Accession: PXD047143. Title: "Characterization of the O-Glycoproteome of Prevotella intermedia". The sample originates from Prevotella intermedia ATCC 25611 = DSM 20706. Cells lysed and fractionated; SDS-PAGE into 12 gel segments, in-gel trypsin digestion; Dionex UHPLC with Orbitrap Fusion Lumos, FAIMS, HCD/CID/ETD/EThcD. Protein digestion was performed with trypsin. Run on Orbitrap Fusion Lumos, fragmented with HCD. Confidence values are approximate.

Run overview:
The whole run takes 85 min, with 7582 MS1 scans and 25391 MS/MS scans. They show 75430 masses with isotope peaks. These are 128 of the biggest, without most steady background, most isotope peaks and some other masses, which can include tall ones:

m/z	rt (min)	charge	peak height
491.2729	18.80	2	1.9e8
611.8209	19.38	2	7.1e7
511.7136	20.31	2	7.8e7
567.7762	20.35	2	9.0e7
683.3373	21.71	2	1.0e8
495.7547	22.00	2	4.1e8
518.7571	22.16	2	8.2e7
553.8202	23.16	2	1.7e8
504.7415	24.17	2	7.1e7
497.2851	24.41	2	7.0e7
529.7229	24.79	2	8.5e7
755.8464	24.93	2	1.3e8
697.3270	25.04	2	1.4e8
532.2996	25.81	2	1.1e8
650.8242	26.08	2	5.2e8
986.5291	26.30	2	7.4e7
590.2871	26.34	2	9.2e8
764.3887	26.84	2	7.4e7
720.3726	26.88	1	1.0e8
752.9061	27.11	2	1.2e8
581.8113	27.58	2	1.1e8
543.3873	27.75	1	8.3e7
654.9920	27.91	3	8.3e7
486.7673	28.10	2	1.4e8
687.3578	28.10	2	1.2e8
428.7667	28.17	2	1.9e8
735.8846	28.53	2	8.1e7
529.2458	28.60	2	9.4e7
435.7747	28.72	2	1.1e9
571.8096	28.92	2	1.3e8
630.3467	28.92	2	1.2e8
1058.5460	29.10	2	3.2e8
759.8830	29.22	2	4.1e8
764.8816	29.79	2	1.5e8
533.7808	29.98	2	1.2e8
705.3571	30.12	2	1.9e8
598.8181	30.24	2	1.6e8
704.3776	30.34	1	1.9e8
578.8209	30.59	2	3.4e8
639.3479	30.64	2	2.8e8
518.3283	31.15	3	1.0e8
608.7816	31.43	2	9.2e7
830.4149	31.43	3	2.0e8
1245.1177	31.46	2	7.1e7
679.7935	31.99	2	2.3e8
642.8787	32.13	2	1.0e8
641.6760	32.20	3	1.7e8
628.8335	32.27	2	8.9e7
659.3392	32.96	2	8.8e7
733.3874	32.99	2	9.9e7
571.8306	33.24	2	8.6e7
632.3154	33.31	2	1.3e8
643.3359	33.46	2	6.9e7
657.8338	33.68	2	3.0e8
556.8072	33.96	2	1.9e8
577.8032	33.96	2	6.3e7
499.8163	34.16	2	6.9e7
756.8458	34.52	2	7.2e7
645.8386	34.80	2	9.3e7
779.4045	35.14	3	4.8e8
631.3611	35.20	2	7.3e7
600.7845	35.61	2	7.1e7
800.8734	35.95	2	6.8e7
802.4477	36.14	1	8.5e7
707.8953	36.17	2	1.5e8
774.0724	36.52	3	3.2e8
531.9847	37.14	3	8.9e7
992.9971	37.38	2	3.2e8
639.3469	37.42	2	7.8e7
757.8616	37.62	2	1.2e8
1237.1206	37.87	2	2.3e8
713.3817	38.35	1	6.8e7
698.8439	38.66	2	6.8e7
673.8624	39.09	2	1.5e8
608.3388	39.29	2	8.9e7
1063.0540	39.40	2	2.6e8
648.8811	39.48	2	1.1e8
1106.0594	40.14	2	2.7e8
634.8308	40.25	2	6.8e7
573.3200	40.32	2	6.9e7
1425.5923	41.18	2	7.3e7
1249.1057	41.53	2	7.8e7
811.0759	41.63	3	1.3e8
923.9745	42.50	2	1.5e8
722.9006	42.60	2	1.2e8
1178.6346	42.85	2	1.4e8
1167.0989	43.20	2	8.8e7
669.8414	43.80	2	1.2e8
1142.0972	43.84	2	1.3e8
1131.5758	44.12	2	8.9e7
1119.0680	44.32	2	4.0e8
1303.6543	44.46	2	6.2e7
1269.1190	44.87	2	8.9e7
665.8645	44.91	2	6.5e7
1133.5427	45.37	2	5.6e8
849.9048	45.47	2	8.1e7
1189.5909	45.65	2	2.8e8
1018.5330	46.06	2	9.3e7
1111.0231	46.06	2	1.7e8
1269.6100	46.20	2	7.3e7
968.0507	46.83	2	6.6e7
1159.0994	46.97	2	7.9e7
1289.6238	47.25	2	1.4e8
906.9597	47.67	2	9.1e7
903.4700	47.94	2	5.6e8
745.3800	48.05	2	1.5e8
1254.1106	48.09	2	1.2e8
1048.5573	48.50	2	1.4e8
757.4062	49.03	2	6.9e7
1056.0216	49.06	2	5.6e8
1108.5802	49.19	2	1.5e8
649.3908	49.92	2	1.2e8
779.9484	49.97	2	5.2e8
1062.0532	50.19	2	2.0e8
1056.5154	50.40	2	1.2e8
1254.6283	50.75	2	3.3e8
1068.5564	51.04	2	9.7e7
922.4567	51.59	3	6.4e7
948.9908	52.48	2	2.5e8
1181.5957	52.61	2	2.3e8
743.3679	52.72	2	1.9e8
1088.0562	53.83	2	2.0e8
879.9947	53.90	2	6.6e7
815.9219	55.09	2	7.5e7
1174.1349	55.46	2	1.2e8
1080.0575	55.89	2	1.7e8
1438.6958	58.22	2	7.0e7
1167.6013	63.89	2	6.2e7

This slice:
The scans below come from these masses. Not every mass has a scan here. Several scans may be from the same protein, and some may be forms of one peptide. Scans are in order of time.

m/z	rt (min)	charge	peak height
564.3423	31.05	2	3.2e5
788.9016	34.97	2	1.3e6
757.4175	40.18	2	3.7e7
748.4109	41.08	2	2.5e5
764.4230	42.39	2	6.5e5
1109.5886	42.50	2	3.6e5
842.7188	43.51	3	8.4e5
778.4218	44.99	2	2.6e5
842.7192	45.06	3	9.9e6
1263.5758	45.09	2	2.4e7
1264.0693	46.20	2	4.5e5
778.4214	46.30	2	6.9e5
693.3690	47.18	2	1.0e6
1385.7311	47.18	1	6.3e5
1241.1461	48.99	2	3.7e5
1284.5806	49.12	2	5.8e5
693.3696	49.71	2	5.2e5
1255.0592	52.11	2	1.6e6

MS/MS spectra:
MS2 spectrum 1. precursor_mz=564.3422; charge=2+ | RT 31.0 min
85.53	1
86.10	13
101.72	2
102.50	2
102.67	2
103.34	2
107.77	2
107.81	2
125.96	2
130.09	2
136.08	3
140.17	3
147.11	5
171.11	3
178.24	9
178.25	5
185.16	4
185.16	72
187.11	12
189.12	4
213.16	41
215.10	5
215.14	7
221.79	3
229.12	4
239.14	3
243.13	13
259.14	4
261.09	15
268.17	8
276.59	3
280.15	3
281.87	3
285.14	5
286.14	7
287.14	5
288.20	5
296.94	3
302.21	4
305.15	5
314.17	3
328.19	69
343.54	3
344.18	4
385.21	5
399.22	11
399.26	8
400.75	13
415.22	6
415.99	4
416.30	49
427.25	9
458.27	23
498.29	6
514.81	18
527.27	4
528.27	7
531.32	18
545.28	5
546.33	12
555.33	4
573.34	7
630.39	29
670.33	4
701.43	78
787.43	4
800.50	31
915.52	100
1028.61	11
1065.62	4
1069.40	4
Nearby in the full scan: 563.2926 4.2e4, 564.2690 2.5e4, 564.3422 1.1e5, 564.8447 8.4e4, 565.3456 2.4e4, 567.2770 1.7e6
Best match: VLDVAVDLRK (confidence 99%)
From: dTDP-4-dehydrorhamnose 3,5-epimerase (rfbC, A0AAJ3RSU6)
Identified fragments:
mz,ion
86.10,immonium L/I
130.09,y1-NH3
147.11,y1
171.11,internal VA
185.16,a2
187.11,internal DV-CO
213.16,b2
215.10,internal DV
229.12,internal LD
286.14,internal DVA
328.19,b3
385.21,internal DVAV
399.22,internal LDVA
399.26,a4
400.75,y7 2+
416.30,y3
427.25,b4
458.27,y8 2+
498.29,b5
514.81,y9 2+
531.32,y4
630.39,y5
701.43,y6
800.50,y7
915.52,y8
1028.61,y9

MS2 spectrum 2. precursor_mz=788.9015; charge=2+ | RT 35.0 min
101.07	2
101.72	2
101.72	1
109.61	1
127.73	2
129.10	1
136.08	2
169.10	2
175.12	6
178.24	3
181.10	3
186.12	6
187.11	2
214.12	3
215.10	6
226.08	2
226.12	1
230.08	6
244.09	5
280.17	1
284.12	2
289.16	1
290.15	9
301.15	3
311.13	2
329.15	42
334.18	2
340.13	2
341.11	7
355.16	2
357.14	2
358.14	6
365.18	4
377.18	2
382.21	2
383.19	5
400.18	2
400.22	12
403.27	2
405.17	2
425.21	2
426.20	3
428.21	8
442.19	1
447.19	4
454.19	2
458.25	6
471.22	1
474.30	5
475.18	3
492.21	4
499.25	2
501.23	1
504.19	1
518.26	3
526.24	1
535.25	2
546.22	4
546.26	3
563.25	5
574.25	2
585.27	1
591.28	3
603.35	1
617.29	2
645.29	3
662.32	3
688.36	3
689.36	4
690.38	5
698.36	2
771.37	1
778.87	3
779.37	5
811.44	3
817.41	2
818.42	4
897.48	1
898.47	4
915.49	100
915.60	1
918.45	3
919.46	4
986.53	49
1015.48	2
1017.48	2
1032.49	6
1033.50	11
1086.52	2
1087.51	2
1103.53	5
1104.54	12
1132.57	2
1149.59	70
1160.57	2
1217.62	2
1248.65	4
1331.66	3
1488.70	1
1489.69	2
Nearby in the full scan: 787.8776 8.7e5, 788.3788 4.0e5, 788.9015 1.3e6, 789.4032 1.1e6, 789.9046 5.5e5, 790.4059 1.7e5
Best match: VDNVYAPQSEVSLR (confidence 99%)
From: a variant or close relative of dTDP-4-dehydrorhamnose 3,5-epimerase (rfbC, A0AAJ3RSU6)
Identified fragments:
mz,ion
101.07,immonium Q
136.08,immonium Y
169.10,internal AP
175.12,y1
186.12,internal NV-CO
187.11,a2
214.12,internal NV
215.10,b2
226.12,internal PQ
230.08,internal DN
301.15,a3
311.13,b3-H2O
329.15,b3
334.18,internal VYA
377.18,internal NVY
400.22,a4
428.21,b4
442.19,internal PQSE
458.25,y8 2+
474.30,y4
492.21,internal DNVY
574.25,b5-NH3
591.28,b5
603.35,y5
645.29,b6-NH3
662.32,b6
690.38,y6
897.48,y8-H2O
898.47,y8-NH3
915.49,y8
986.53,y9
1132.57,y10-NH3
1149.59,y10
1248.65,y11
Apparently also in the isolation window: QDNLANTEAVLDDR, 2+, precursor 787.38. Ions: b2 244.09, y2 290.15, b3 358.14, y3 405.17, b4 471.22, y4 518.26, y6 688.36, y7 817.41, y8 918.45, y9 1032.49, y10 1103.53

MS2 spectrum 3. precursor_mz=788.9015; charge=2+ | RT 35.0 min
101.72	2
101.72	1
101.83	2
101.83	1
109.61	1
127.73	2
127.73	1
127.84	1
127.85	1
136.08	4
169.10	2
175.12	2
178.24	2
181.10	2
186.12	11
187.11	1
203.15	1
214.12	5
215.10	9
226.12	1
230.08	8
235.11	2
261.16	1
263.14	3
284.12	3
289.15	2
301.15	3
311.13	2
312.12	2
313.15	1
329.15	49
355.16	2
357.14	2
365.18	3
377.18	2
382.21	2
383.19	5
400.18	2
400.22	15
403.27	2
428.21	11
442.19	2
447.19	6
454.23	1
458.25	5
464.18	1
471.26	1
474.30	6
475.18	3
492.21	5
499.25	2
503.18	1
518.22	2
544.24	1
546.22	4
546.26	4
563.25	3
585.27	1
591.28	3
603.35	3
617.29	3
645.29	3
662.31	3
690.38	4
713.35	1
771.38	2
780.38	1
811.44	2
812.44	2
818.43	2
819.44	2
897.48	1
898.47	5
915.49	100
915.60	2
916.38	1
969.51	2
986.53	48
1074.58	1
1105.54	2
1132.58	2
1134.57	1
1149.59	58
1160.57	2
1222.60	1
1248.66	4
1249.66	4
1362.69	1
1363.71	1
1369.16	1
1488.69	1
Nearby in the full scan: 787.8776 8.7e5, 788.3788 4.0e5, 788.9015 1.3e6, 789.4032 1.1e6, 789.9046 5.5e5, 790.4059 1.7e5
Same precursor as scan 2 and at about the same time. Recurring here: scan 2's y4, y5, y6, y8, y8 2+, y9, y10 and y11.
Best match: VDNVYAPQSEVSLR (confidence 99%)
From: a variant or close relative of dTDP-4-dehydrorhamnose 3,5-epimerase (rfbC, A0AAJ3RSU6)
Identified fragments:
mz,ion
136.08,immonium Y
169.10,internal AP
175.12,y1
186.12,internal NV-CO
187.11,a2
214.12,internal NV
215.10,b2
226.12,internal PQ
230.08,internal DN
235.11,internal YA
263.14,internal VY
301.15,a3
311.13,b3-H2O
312.12,b3-NH3
313.15,internal PQS
329.15,b3
377.18,internal NVY
400.22,a4
428.21,b4
442.19,internal PQSE
458.25,y8 2+
474.30,y4
492.21,internal DNVY
591.28,b5
603.35,y5
645.29,b6-NH3
662.31,b6
690.38,y6
818.43,y7
897.48,y8-H2O
898.47,y8-NH3
915.49,y8
986.53,y9
1149.59,y10
1248.66,y11
1249.66,y11 isotope

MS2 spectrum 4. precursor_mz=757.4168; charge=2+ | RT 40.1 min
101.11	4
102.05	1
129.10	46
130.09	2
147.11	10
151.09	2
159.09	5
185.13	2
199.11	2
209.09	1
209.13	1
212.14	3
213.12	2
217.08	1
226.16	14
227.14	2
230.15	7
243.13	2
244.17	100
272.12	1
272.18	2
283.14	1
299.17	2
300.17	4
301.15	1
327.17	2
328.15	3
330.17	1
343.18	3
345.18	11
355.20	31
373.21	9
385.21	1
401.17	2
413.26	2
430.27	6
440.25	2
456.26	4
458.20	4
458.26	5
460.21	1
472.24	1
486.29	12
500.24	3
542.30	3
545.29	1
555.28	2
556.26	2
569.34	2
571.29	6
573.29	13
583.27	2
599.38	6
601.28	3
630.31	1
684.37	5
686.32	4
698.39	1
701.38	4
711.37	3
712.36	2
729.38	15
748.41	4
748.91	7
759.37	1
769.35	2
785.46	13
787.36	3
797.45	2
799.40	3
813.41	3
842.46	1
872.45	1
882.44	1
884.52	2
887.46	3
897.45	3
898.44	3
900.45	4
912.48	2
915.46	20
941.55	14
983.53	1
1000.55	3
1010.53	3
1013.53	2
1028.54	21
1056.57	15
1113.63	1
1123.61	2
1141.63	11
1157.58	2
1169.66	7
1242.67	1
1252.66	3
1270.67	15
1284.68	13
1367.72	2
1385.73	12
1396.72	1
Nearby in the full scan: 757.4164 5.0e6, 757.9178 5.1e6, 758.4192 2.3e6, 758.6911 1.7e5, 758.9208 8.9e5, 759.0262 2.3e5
Best match: KTDIDGVWIIEPK (confidence 99%)
From: dTDP-4-dehydrorhamnose 3,5-epimerase (rfbC, A0AAJ3RSU6)
Identified fragments:
mz,ion
101.11,a1
102.05,immonium E
129.10,y1-H2O
130.09,y1-NH3
147.11,y1
159.09,immonium W
212.14,b2-H2O
213.12,b2-NH3
217.08,internal TD
226.16,y2-H2O
227.14,y2-NH3
230.15,b2
243.13,internal IE
244.17,y2
272.12,internal DGV
272.18,internal WI-CO
300.17,internal WI
327.17,b3-H2O
328.15,b3-NH3
330.17,internal TDI
343.18,internal GVW
345.18,b3
355.20,y3-H2O
373.21,y3
385.21,internal IDGV
401.17,internal DIDG
413.26,internal WII
430.27,a4
440.25,b4-H2O
456.26,internal GVWI
458.20,internal DGVW
458.26,b4
486.29,y4
542.30,internal WIIE
545.29,a5
555.28,b5-H2O
556.26,b5-NH3
573.29,b5
599.38,y5
630.31,b6
684.37,b12 2+
701.38,a7
711.37,b7-H2O
712.36,b7-NH3
729.38,b7
748.41,precursor-H2O 2+
748.91,precursor-NH3 2+
785.46,y6
884.52,y7
887.46,a8
897.45,b8-H2O
898.44,b8-NH3
915.46,b8
941.55,y8
1000.55,a9
1010.53,b9-H2O
1028.54,b9
1056.57,y9
1113.63,a10
1123.61,b10-H2O
1141.63,b10
1169.66,y10
1242.67,a11
1252.66,b11-H2O
1270.67,b11
1284.68,y11
1367.72,b12
1385.73,y12

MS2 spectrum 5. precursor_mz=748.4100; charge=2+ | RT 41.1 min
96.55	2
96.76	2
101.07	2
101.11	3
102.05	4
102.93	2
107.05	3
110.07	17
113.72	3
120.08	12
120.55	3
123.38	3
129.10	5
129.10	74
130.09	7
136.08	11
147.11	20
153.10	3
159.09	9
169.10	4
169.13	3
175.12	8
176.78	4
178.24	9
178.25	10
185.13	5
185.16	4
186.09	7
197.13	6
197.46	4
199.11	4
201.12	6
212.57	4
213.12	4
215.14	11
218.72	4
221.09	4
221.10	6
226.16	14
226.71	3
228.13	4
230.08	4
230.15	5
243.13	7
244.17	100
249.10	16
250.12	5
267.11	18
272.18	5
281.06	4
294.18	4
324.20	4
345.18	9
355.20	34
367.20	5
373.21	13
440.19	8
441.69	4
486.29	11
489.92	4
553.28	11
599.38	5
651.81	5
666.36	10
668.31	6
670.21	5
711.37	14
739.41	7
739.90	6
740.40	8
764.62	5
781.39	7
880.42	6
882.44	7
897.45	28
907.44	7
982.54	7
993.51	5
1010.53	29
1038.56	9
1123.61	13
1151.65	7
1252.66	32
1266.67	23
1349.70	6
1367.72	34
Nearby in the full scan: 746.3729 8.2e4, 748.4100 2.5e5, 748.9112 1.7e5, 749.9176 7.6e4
Relative to scan 4, the neutral mass is about 18.01 Da lighter. Recurring here: that scan's b2, b3, y1, y2, y3, y4 and y5. Moved by the same mass: that scan's b7 to 711.37, b8 to 897.45, b9 to 1010.53, b10 to 1123.61, b11 to 1252.66.
Best match: KTDID[-18.0106]GVWIIEPK (confidence 85%)
From: dTDP-4-dehydrorhamnose 3,5-epimerase (rfbC, A0AAJ3RSU6)
Identified fragments:
mz,ion
101.11,a1
102.05,immonium E
129.10,y1-H2O
130.09,y1-NH3
147.11,y1
159.09,immonium W
213.12,b2-NH3
215.14,internal IE-CO
226.16,y2-H2O
230.15,b2
243.13,internal IE
244.17,y2
345.18,b3
355.20,y3-H2O
367.20,internal ID[-18.0106]GV
373.21,y3
440.19,internal D[-18.0106]GVW
486.29,y4
599.38,y5
711.37,b7
739.41,precursor-H2O 2+
739.90,precursor-NH3 2+
740.40,precursor-NH3 2+ isotope
880.42,b8-NH3
897.45,b8
982.54,a9
993.51,b9-NH3
1010.53,b9
1038.56,y9
1123.61,b10
1151.65,y10
1252.66,b11
1266.67,y11
1349.70,b12
1367.72,y12

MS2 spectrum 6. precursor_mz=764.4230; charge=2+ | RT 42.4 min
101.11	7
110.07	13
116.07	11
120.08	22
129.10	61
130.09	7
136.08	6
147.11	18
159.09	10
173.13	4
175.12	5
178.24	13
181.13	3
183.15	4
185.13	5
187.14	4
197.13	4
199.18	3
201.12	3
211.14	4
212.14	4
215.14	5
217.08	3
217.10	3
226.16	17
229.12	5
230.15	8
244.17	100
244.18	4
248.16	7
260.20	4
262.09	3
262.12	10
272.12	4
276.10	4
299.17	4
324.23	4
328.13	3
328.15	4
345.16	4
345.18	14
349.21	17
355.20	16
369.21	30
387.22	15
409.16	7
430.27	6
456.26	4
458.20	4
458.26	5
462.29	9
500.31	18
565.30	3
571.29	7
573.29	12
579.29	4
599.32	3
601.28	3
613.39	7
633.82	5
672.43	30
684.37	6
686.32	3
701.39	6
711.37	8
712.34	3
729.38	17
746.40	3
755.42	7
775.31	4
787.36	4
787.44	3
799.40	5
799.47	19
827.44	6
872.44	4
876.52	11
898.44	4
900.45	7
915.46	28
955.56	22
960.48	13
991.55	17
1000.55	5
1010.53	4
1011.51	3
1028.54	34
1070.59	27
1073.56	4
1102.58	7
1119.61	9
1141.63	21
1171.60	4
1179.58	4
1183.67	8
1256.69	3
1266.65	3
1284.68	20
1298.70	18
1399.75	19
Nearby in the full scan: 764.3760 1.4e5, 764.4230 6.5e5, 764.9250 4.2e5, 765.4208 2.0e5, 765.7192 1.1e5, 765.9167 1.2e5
Relative to scan 4, this peptide measures about 14.01 Da heavier. The peaks in common include scan 4's b4, b5, b7, b8, b9, b10, y1 and y2. Moved by the same mass: scan 4's b11 to 1284.68, y3 to 387.22, y4 to 500.31, y5 to 613.39, y6 to 799.47.
Best match: KTDIDGVWIIE[+14.0157]PK (confidence 90%)
From: dTDP-4-dehydrorhamnose 3,5-epimerase (rfbC, A0AAJ3RSU6)
Identified fragments:
mz,ion
101.11,a1
129.10,y1-H2O
130.09,y1-NH3
147.11,y1
159.09,immonium W
201.12,internal DI-CO
212.14,b2-H2O
217.08,internal TD
226.16,y2-H2O
229.12,internal DI
230.15,b2
244.17,y2
272.12,internal DGV
328.15,b3-NH3
345.18,b3
369.21,y3-H2O
387.22,y3
430.27,a4
456.26,internal GVWI
458.20,internal DGVW
458.26,b4
500.31,y4
573.29,b5
613.39,y5
701.39,a7
711.37,b7-H2O
729.38,b7
755.42,precursor-H2O 2+
799.47,y6
898.44,b8-NH3
915.46,b8
955.56,y8
1000.55,a9
1010.53,b9-H2O
1011.51,b9-NH3
1028.54,b9
1070.59,y9
1141.63,b10
1183.67,y10
1256.69,a11
1284.68,b11
1298.70,y11
1399.75,y12

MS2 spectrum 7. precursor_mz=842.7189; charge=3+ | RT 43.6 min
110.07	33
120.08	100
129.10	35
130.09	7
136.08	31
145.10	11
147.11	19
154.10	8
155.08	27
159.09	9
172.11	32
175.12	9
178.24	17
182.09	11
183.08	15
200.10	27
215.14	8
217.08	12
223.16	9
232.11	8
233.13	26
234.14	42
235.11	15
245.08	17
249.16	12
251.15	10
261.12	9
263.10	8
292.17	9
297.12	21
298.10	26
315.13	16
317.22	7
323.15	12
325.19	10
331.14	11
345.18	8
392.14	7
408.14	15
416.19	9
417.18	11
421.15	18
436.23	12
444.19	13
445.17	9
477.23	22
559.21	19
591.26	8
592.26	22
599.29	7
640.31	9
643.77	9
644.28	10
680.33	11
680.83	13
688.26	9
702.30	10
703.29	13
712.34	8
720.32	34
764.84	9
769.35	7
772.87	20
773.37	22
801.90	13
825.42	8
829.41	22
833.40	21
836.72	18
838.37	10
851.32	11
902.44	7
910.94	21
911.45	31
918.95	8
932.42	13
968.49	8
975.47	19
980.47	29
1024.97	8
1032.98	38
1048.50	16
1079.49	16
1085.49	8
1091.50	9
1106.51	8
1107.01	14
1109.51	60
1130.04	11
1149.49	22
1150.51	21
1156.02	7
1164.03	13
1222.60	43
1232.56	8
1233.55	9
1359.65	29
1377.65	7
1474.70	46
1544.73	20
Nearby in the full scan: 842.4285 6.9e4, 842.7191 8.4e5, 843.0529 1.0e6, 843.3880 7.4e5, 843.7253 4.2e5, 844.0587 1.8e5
Best match: QADFDEYIGQHIEFIQDNESK (confidence 99%)
From: dTDP-4-dehydrorhamnose 3,5-epimerase (rfbC, A0AAJ3RSU6)
Identified fragments:
mz,ion
110.07,immonium H
120.08,immonium F
129.10,y1-H2O
130.09,y1-NH3
136.08,immonium Y
147.11,y1
172.11,a2
182.09,b2-H2O
183.08,b2-NH3
200.10,b2
217.08,internal ES
223.16,internal HI-CO
234.14,y2
235.11,internal DF-CO
245.08,internal DE
251.15,internal HI
263.10,internal DF
297.12,b3-H2O
298.10,b3-NH3
315.13,b3
323.15,internal GQH
345.18,y3-H2O
392.14,internal FDE
408.14,internal DEY
436.23,internal IGQH
444.19,b4-H2O
445.17,b4-NH3
477.23,y4
559.21,b5-H2O
592.26,y5
643.77,b11-H2O 2+
644.28,b11-H2O 2+ isotope
680.33,y11 2+
680.83,y11 2+ isotope
688.26,b6-H2O
702.30,y6-H2O
703.29,y6-NH3
720.32,y6
764.84,b13-H2O 2+
772.87,y13 2+
773.37,y13 2+ isotope
829.41,y14 2+
833.40,y7
836.72,precursor-H2O 3+
838.37,b14-H2O 2+
851.32,b7-H2O
902.44,y15-NH3 2+
910.94,y15 2+
911.45,y15 2+ isotope
975.47,y16 2+
980.47,y8
1032.98,y17 2+
1091.50,y9-H2O
1106.51,y18 2+
1107.01,y18 2+ isotope
1109.51,y9
1149.49,b10-H2O
1164.03,y19 2+
1222.60,y10
1359.65,y11
1544.73,y13

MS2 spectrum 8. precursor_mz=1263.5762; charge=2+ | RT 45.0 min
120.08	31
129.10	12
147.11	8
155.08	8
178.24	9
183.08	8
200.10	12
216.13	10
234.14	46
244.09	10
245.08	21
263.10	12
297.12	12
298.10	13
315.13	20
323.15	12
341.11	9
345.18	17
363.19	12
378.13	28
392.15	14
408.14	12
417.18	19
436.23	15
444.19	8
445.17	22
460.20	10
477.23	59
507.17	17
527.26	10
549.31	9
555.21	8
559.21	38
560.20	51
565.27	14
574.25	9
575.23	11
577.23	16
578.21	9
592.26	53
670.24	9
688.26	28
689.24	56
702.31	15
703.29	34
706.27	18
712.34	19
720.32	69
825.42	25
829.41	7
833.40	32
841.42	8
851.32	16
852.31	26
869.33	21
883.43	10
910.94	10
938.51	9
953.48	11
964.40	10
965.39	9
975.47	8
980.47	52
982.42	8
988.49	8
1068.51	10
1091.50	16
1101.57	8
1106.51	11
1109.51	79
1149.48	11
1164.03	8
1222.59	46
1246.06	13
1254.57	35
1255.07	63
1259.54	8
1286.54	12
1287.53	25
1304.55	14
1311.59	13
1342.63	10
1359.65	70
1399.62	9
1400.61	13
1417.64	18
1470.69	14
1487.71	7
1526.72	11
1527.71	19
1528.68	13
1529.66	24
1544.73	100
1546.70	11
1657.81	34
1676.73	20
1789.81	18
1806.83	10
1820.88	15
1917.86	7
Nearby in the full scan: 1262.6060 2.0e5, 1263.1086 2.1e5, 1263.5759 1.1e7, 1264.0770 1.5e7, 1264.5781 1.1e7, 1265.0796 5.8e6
The same neutral mass as scan 7, in a different charge state. The peaks in common include scan 7's y10, y11, y13, y14 2+, y15 2+, y16 2+, y18 2+ and y19 2+.
Best match: QADFDEYIGQHIEFIQDNESK (confidence 99%)
From: dTDP-4-dehydrorhamnose 3,5-epimerase (rfbC, A0AAJ3RSU6)
Identified fragments:
mz,ion
120.08,immonium F
129.10,y1-H2O
147.11,y1
183.08,b2-NH3
200.10,b2
216.13,y2-H2O
234.14,y2
244.09,internal QD
245.08,internal DE
263.10,internal DF
297.12,b3-H2O
298.10,b3-NH3
315.13,b3
323.15,internal GQH
345.18,y3-H2O
363.19,y3
378.13,internal DFD
392.15,internal FDE
408.14,internal DEY
436.23,internal IGQH
444.19,b4-H2O
445.17,b4-NH3
460.20,y4-NH3
477.23,y4
507.17,internal DFDE
527.26,internal HIEF
555.21,internal FDEY
559.21,b5-H2O
560.20,b5-NH3
574.25,y5-H2O
575.23,y5-NH3
577.23,b5
592.26,y5
688.26,b6-H2O
689.24,b6-NH3
702.31,y6-H2O
703.29,y6-NH3
706.27,b6
720.32,y6
829.41,y14 2+
833.40,y7
851.32,b7-H2O
852.31,b7-NH3
869.33,b7
910.94,y15 2+
964.40,b8-H2O
965.39,b8-NH3
975.47,y16 2+
980.47,y8
982.42,b8
1091.50,y9-H2O
1106.51,y18 2+
1109.51,y9
1149.48,b10-H2O
1164.03,y19 2+
1222.59,y10
1254.57,precursor-H2O 2+
1255.07,precursor-NH3 2+
1286.54,b11-H2O
1287.53,b11-NH3
1304.55,b11
1342.63,y11-NH3
1359.65,y11
1399.62,b12-H2O
1400.61,b12-NH3
1417.64,b12
1470.69,y12-NH3
1487.71,y12
1526.72,y13-H2O
1527.71,y13-NH3
1528.68,b13-H2O
1529.66,b13-NH3
1544.73,y13
1657.81,y14
1676.73,b14-NH3
1789.81,b15-NH3
1806.83,b15
1820.88,y15
1917.86,b16-NH3

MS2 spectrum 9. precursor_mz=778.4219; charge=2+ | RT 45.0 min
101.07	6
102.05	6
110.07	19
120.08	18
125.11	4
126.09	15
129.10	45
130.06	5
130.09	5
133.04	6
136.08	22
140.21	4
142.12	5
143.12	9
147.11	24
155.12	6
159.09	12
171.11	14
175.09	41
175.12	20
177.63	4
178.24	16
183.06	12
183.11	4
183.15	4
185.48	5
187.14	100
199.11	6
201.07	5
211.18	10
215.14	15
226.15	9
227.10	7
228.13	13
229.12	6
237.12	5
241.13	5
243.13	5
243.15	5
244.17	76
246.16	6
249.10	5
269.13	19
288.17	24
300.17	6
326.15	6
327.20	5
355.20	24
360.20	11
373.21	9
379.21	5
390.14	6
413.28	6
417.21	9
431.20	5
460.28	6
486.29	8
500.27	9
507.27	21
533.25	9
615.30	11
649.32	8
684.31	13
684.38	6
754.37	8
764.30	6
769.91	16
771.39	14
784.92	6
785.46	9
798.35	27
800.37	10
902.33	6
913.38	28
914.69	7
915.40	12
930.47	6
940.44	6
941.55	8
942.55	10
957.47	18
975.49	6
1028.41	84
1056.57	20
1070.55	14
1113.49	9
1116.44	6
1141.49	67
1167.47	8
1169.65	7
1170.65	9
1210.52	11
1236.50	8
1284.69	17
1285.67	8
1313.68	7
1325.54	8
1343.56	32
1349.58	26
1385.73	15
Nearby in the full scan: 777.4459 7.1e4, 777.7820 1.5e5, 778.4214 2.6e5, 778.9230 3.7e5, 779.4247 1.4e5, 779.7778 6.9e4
Against scan 4, the neutral mass is about 42.01 Da heavier. The peaks in common include that scan's y3, y4, y6, y8, y9, y10, y11 and y12. Shifted by that mass: that scan's b4 to 500.27, b5 to 615.30, b7 to 771.39, b8 to 957.47, b9 to 1070.55.
Best match: [+42.0106]-KTDIDGVWIIEPK (confidence 90%)
From: dTDP-4-dehydrorhamnose 3,5-epimerase (rfbC, A0AAJ3RSU6)
Identified fragments:
mz,ion
102.05,immonium E
129.10,y1-H2O
130.09,y1-NH3
143.12,a1
147.11,y1
159.09,immonium W
171.11,b1
226.15,y2-H2O
244.17,y2
355.20,y3-H2O
373.21,y3
486.29,y4
500.27,b4
615.30,b5
754.37,b7-NH3
769.91,precursor-NH3 2+
771.39,b7
785.46,y6
940.44,b8-NH3
941.55,y8
942.55,y8 isotope
957.47,b8
1056.57,y9
1070.55,b9
1169.65,y10
1170.65,y10 isotope
1284.69,y11
1385.73,y12

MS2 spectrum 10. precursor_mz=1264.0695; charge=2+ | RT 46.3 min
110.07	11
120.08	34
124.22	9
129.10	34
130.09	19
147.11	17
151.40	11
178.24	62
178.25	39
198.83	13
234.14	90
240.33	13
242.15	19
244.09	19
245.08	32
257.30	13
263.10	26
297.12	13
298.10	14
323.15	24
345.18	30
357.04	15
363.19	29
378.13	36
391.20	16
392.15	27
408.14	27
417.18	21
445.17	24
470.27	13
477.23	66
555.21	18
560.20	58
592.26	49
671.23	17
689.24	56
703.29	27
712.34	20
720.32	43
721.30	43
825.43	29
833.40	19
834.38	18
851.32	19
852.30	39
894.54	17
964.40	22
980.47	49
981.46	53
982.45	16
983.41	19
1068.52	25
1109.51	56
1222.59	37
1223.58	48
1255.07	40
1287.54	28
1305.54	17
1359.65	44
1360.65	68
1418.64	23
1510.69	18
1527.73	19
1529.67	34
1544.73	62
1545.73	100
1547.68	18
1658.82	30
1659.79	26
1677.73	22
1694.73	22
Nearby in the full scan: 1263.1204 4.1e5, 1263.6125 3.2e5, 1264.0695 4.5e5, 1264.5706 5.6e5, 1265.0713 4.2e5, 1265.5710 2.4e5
Relative to scan 8, the neutral mass is about 0.99 Da heavier. Recurring here: scan 8's y4, y5, y6, y7, y8, y9, y10 and y11. Shifted by that mass: scan 8's b11 to 1305.54, b12 to 1418.64, y13 to 1545.73, y14 to 1658.82.
Best match: QADFDEYIGQ[+0.9840]HIEFIQDNESK (confidence 85%); alternatively Q[+0.9840]ADFDEYIGQHIEFIQDNESK (confidence 5%)
From: dTDP-4-dehydrorhamnose 3,5-epimerase (rfbC, A0AAJ3RSU6)
Identified fragments (first sequence):
mz,ion
110.07,immonium H
120.08,immonium F
129.10,y1-H2O
130.09,y1-NH3
147.11,y1
234.14,y2
242.15,internal IQ
244.09,internal QD
245.08,internal DE
263.10,internal DF
297.12,b3-H2O
298.10,b3-NH3
345.18,y3-H2O
363.19,y3
378.13,internal DFD
392.15,internal FDE
408.14,internal DEY
445.17,b4-NH3
477.23,y4
555.21,internal FDEY
560.20,b5-NH3
592.26,y5
689.24,b6-NH3
703.29,y6-NH3
720.32,y6
833.40,y7
851.32,b7-H2O
852.30,b7-NH3
964.40,b8-H2O
980.47,y8
1109.51,y9
1222.59,y10
1255.07,precursor-H2O 2+
1287.54,b11-H2O
1305.54,b11
1359.65,y11
1360.65,y11 isotope
1418.64,b12
1527.73,y13-H2O
1529.67,b13-H2O
1545.73,y13
1547.68,b13
1658.82,y14
1677.73,b14-NH3
1694.73,b14

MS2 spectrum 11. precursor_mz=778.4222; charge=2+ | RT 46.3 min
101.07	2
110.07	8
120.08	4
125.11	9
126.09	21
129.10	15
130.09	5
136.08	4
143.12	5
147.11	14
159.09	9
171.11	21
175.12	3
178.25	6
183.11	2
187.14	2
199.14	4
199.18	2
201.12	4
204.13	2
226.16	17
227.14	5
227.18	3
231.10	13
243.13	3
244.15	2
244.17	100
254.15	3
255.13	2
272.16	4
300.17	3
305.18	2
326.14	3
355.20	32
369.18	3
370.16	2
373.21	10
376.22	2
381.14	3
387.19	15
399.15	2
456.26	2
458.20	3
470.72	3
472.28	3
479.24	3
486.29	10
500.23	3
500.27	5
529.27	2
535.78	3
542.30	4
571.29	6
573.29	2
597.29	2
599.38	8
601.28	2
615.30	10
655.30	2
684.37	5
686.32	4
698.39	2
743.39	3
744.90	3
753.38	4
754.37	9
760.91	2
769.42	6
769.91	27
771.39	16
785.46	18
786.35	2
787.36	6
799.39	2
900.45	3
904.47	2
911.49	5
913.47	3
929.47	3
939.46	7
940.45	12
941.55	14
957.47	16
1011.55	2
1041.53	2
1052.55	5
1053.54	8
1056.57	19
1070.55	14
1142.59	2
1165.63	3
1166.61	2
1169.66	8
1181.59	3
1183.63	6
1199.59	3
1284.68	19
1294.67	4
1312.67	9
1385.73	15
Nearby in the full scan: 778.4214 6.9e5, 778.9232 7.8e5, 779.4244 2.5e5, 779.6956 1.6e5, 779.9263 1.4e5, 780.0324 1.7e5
The same precursor as scan 9. Recurring here: that scan's y3, y4, y6, y8, y9, y10, y11 and y12.
Best match: [+42.0106]-KTDIDGVWIIEPK (confidence 90%)
From: dTDP-4-dehydrorhamnose 3,5-epimerase (rfbC, A0AAJ3RSU6)
Identified fragments:
mz,ion
129.10,y1-H2O
130.09,y1-NH3
143.12,a1
147.11,y1
159.09,immonium W
171.11,b1
199.18,internal II-CO
226.16,y2-H2O
227.14,y2-NH3
227.18,internal II
243.13,internal IE
244.17,y2
254.15,b2-H2O
255.13,b2-NH3
272.16,b2
300.17,internal WI
355.20,y3-H2O
369.18,b3-H2O
370.16,b3-NH3
373.21,y3
387.19,b3
456.26,internal GVWI
458.20,internal DGVW
470.72,b8-NH3 2+
472.28,a4
479.24,b8 2+
486.29,y4
500.27,b4
535.78,b9 2+
542.30,internal WIIE
597.29,b5-H2O
599.38,y5
615.30,b5
655.30,b6-NH3
684.37,y12-H2O 2+
743.39,a7
753.38,b7-H2O
754.37,b7-NH3
769.42,precursor-H2O 2+
769.91,precursor-NH3 2+
771.39,b7
785.46,y6
929.47,a8
939.46,b8-H2O
940.45,b8-NH3
941.55,y8
957.47,b8
1052.55,b9-H2O
1056.57,y9
1070.55,b9
1165.63,b10-H2O
1166.61,b10-NH3
1169.66,y10
1183.63,b10
1284.68,y11
1294.67,b11-H2O
1312.67,b11
1385.73,y12

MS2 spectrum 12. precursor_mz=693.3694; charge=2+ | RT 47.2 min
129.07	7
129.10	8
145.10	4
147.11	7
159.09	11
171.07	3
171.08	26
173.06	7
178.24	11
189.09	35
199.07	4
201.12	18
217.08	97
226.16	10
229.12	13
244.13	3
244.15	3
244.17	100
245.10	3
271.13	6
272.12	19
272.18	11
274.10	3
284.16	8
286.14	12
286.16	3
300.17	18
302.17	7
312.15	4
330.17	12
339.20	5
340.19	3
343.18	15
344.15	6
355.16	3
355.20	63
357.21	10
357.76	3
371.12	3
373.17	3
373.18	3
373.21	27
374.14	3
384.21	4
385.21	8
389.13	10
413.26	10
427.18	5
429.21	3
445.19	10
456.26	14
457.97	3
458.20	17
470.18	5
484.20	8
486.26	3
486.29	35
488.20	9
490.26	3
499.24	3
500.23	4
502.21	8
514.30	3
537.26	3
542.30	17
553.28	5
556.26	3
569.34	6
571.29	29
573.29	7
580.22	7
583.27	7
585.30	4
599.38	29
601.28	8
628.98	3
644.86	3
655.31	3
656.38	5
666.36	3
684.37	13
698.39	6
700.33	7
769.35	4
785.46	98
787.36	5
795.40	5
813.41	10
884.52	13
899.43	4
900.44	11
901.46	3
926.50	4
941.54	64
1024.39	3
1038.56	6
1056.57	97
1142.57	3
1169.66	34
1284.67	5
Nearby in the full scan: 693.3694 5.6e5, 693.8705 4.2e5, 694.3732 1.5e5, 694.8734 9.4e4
Relative to scan 4, the neutral mass is about 128.09 Da lighter. The peaks in common include scan 4's y3, y4, y5, y6, y7, y8, y9 and y10. Shifted by that mass: scan 4's b3 to 217.08 (b2 here), b4 to 330.17 (b3 here), b5 to 445.19 (b4 here), b6 to 502.21 (b5 here), b7 to 601.28 (b6 here).
Best match: TDIDGVWIIEPK (confidence 99%)
From: dTDP-4-dehydrorhamnose 3,5-epimerase (rfbC, A0AAJ3RSU6)
Identified fragments:
mz,ion
129.10,y1-H2O
147.11,y1
159.09,immonium W
173.06,internal DG
189.09,a2
199.07,b2-H2O
201.12,internal DI-CO
217.08,b2
226.16,y2-H2O
229.12,internal DI
244.17,y2
272.12,internal DGV
272.18,internal WI-CO
286.14,internal IDG
286.16,internal VW
300.17,internal WI
302.17,a3
312.15,b3-H2O
330.17,b3
340.19,internal IEP
343.18,internal GVW
344.15,internal DID
355.20,y3-H2O
373.21,y3
385.21,internal IDGV
413.26,internal WII
427.18,b4-H2O
445.19,b4
456.26,internal GVWI
458.20,internal DGVW
484.20,b5-H2O
486.29,y4
502.21,b5
542.30,internal WIIE
573.29,a6
583.27,b6-H2O
599.38,y5
601.28,b6
769.35,b7-H2O
785.46,y6
787.36,b7
884.52,y7
900.44,b8
941.54,y8
1038.56,y9-H2O
1056.57,y9
1142.57,b10
1169.66,y10

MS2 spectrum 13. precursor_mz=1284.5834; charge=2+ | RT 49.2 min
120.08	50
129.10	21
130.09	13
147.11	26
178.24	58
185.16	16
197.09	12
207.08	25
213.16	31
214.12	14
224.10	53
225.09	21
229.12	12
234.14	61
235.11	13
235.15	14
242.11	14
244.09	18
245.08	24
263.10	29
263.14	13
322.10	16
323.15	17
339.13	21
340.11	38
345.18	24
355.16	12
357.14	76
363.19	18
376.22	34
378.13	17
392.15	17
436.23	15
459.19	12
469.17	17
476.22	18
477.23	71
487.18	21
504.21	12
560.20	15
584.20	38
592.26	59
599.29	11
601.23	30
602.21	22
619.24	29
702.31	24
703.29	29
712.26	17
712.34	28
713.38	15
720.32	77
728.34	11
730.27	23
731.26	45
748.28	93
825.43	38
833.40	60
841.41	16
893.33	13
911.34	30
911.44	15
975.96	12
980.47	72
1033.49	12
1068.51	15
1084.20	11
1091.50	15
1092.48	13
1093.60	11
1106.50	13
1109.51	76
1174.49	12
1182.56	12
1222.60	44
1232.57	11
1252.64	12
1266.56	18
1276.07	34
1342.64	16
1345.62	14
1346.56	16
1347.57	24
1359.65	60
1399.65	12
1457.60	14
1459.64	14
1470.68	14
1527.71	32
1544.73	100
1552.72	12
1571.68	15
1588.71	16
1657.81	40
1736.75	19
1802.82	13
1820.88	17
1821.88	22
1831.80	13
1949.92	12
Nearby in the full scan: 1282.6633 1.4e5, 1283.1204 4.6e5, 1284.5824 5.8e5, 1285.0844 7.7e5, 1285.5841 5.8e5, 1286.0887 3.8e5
Best match: unassigned

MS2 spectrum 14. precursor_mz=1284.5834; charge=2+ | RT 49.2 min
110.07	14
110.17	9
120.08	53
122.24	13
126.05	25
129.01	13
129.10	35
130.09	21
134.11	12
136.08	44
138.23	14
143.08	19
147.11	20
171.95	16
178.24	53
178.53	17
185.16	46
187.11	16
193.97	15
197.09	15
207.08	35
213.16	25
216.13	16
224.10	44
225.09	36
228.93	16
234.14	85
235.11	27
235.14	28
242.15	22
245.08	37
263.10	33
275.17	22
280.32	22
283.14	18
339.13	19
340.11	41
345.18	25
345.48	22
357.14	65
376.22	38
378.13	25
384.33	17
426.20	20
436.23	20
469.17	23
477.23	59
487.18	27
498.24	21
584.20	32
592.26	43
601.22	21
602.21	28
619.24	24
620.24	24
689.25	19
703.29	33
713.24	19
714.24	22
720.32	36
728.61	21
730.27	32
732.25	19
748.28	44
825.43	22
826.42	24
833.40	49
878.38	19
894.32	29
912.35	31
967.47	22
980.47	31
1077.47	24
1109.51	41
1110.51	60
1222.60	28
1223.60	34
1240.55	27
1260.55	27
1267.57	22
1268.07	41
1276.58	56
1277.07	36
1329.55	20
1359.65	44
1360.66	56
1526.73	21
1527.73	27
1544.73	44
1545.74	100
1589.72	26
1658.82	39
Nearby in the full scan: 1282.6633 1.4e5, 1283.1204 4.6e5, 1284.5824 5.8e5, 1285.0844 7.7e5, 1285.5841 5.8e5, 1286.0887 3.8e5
Best match: no confident match

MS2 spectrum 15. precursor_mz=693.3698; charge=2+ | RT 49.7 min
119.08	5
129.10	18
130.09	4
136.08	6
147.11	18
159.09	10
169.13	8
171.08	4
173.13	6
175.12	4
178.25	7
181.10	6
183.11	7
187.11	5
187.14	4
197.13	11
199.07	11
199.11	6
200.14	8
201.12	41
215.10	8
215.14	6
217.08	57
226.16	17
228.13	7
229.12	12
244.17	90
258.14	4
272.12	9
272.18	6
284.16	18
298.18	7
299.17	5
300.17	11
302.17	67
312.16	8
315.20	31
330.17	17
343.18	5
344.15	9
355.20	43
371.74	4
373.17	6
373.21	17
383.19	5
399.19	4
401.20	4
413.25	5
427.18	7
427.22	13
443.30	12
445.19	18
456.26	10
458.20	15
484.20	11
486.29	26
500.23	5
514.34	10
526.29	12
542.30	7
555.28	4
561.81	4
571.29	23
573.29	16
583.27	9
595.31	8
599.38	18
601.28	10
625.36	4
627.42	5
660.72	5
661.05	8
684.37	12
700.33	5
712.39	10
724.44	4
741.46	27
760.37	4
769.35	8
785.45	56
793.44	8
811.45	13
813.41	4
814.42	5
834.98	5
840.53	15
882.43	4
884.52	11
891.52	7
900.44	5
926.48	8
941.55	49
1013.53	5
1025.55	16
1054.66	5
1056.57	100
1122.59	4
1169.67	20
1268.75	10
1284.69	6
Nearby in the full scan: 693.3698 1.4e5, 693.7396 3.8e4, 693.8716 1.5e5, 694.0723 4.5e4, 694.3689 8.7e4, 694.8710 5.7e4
Same precursor as scan 12, but 3 min later. The peaks in common include that scan's y2, y3, y4, y5, y6, y7, y8 and y9.
Best match: TDIDGVWIIEPK (confidence 99%)
From: dTDP-4-dehydrorhamnose 3,5-epimerase (rfbC, A0AAJ3RSU6)
Identified fragments:
mz,ion
129.10,y1-H2O
130.09,y1-NH3
147.11,y1
159.09,immonium W
199.07,b2-H2O
201.12,internal DI-CO
217.08,b2
226.16,y2-H2O
229.12,internal DI
244.17,y2
272.12,internal DGV
272.18,internal WI-CO
300.17,internal WI
302.17,a3
312.16,b3-H2O
330.17,b3
343.18,internal GVW
344.15,internal DID
355.20,y3-H2O
373.21,y3
413.25,internal WII
427.18,b4-H2O
445.19,b4
456.26,internal GVWI
458.20,internal DGVW
484.20,b5-H2O
486.29,y4
542.30,internal WIIE
573.29,a6
583.27,b6-H2O
599.38,y5
601.28,b6
684.37,precursor-H2O 2+
769.35,b7-H2O
785.45,y6
882.43,b8-H2O
884.52,y7
900.44,b8
941.55,y8
1013.53,b9
1056.57,y9
1284.69,y11
Apparently also in the isolation window: VPTLDVSVVDLTVNLAKPAK, 3+, precursor 693.74. Ions: b2 197.13, b3 298.18, y3 315.20, y4 443.30, y5 514.34, b5 526.29, b6 625.36, y6 627.42, b7 712.39, y7 741.46, b8 811.45, y8 840.53, b10 1025.55, y10 1054.66, y12 1268.75

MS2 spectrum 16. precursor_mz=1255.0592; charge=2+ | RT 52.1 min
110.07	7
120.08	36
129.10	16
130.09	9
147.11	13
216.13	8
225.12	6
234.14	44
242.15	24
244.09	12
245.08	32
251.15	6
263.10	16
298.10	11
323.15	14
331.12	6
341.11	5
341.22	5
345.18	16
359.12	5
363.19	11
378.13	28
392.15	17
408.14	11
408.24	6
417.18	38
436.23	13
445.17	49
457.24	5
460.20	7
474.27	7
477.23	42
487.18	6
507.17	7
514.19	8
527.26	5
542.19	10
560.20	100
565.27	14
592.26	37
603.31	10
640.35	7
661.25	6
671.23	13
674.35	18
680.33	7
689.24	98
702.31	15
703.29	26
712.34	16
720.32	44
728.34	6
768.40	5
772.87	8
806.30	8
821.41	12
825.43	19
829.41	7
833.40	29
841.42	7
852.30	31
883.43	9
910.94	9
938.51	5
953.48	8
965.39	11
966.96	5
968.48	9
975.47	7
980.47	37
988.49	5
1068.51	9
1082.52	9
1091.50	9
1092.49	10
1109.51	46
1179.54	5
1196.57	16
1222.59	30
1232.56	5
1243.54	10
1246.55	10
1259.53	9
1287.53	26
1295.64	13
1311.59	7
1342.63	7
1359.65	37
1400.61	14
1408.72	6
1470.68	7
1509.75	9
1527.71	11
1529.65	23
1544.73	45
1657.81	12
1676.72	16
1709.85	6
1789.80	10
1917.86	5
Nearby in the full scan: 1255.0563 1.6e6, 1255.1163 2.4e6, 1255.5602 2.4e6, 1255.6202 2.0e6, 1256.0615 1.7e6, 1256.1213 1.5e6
Relative to scan 7, this peptide measures about 17.03 Da lighter. Recurring here: that scan's y10, y11, y11 2+, y13, y13 2+, y14 2+, y15 2+ and y16 2+. Shifted by that mass: scan 7's b3 to 298.10.
Best match: [-17.0265]-QADFDEYIGQHIEFIQDNESK (confidence 99%)
From: dTDP-4-dehydrorhamnose 3,5-epimerase (rfbC, A0AAJ3RSU6)
Identified fragments:
mz,ion
110.07,immonium H
120.08,immonium F
129.10,y1-H2O
130.09,y1-NH3
147.11,y1
216.13,y2-H2O
234.14,y2
242.15,internal IQ
244.09,internal QD
245.08,internal DE
251.15,internal HI
263.10,internal DF
298.10,b3
323.15,internal GQH
331.12,internal NES
341.11,internal DNE-H2O
345.18,y3-H2O
359.12,internal DNE
363.19,y3
378.13,internal DFD
392.15,internal FDE
408.14,internal DEY
417.18,a4
436.23,internal IGQH
445.17,b4
460.20,y4-NH3
477.23,y4
487.18,internal QDNE
507.17,internal DFDE
527.26,internal HIEF
542.19,b5-H2O
560.20,b5
592.26,y5
661.25,a6
671.23,b6-H2O
680.33,y11 2+
689.24,b6
702.31,y6-H2O
703.29,y6-NH3
720.32,y6
772.87,y13 2+
829.41,y14 2+
833.40,y7
852.30,b7
910.94,y15 2+
965.39,b8
966.96,y16-NH3 2+
975.47,y16 2+
980.47,y8
1091.50,y9-H2O
1092.49,y9-H2O isotope
1109.51,y9
1222.59,y10
1246.55,precursor-NH3 2+
1259.53,a11
1287.53,b11
1342.63,y11-NH3
1359.65,y11
1400.61,b12
1470.68,y12-NH3
1527.71,y13-NH3
1529.65,b13
1544.73,y13
1657.81,y14
1676.72,b14
1789.80,b15
1917.86,b16

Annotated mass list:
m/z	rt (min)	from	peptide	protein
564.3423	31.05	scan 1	VLDVAVDLRK	rfbC
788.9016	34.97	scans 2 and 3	VDNVYAPQSEVSLR	a variant or close relative of rfbC
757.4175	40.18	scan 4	KTDIDGVWIIEPK	rfbC
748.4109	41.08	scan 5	KTDID[-18.0106]GVWIIEPK	rfbC
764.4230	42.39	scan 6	KTDIDGVWIIE[+14.0157]PK	rfbC
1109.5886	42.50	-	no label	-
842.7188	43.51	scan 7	QADFDEYIGQHIEFIQDNESK	rfbC
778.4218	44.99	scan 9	[+42.0106]-KTDIDGVWIIEPK	rfbC
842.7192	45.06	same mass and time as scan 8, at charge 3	QADFDEYIGQHIEFIQDNESK	rfbC
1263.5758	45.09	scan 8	QADFDEYIGQHIEFIQDNESK	rfbC
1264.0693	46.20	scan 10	QADFDEYIGQ[+0.9840]HIEFIQDNESK (site uncertain)	rfbC
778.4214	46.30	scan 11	[+42.0106]-KTDIDGVWIIEPK	rfbC
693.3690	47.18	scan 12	TDIDGVWIIEPK	rfbC
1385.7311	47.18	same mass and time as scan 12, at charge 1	TDIDGVWIIEPK	rfbC
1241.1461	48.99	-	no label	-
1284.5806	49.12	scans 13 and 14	no label	-
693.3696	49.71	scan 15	TDIDGVWIIEPK	rfbC
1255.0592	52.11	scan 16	[-17.0265]-QADFDEYIGQHIEFIQDNESK	rfbC

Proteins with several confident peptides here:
- Scans 1, 2, 3, 4, 5, 6, 7, 8, 9, 10, 11, 12, 15 and 16: 5 peptides of dTDP-4-dehydrorhamnose 3,5-epimerase (rfbC, A0AAJ3RSU6) or of its close relatives.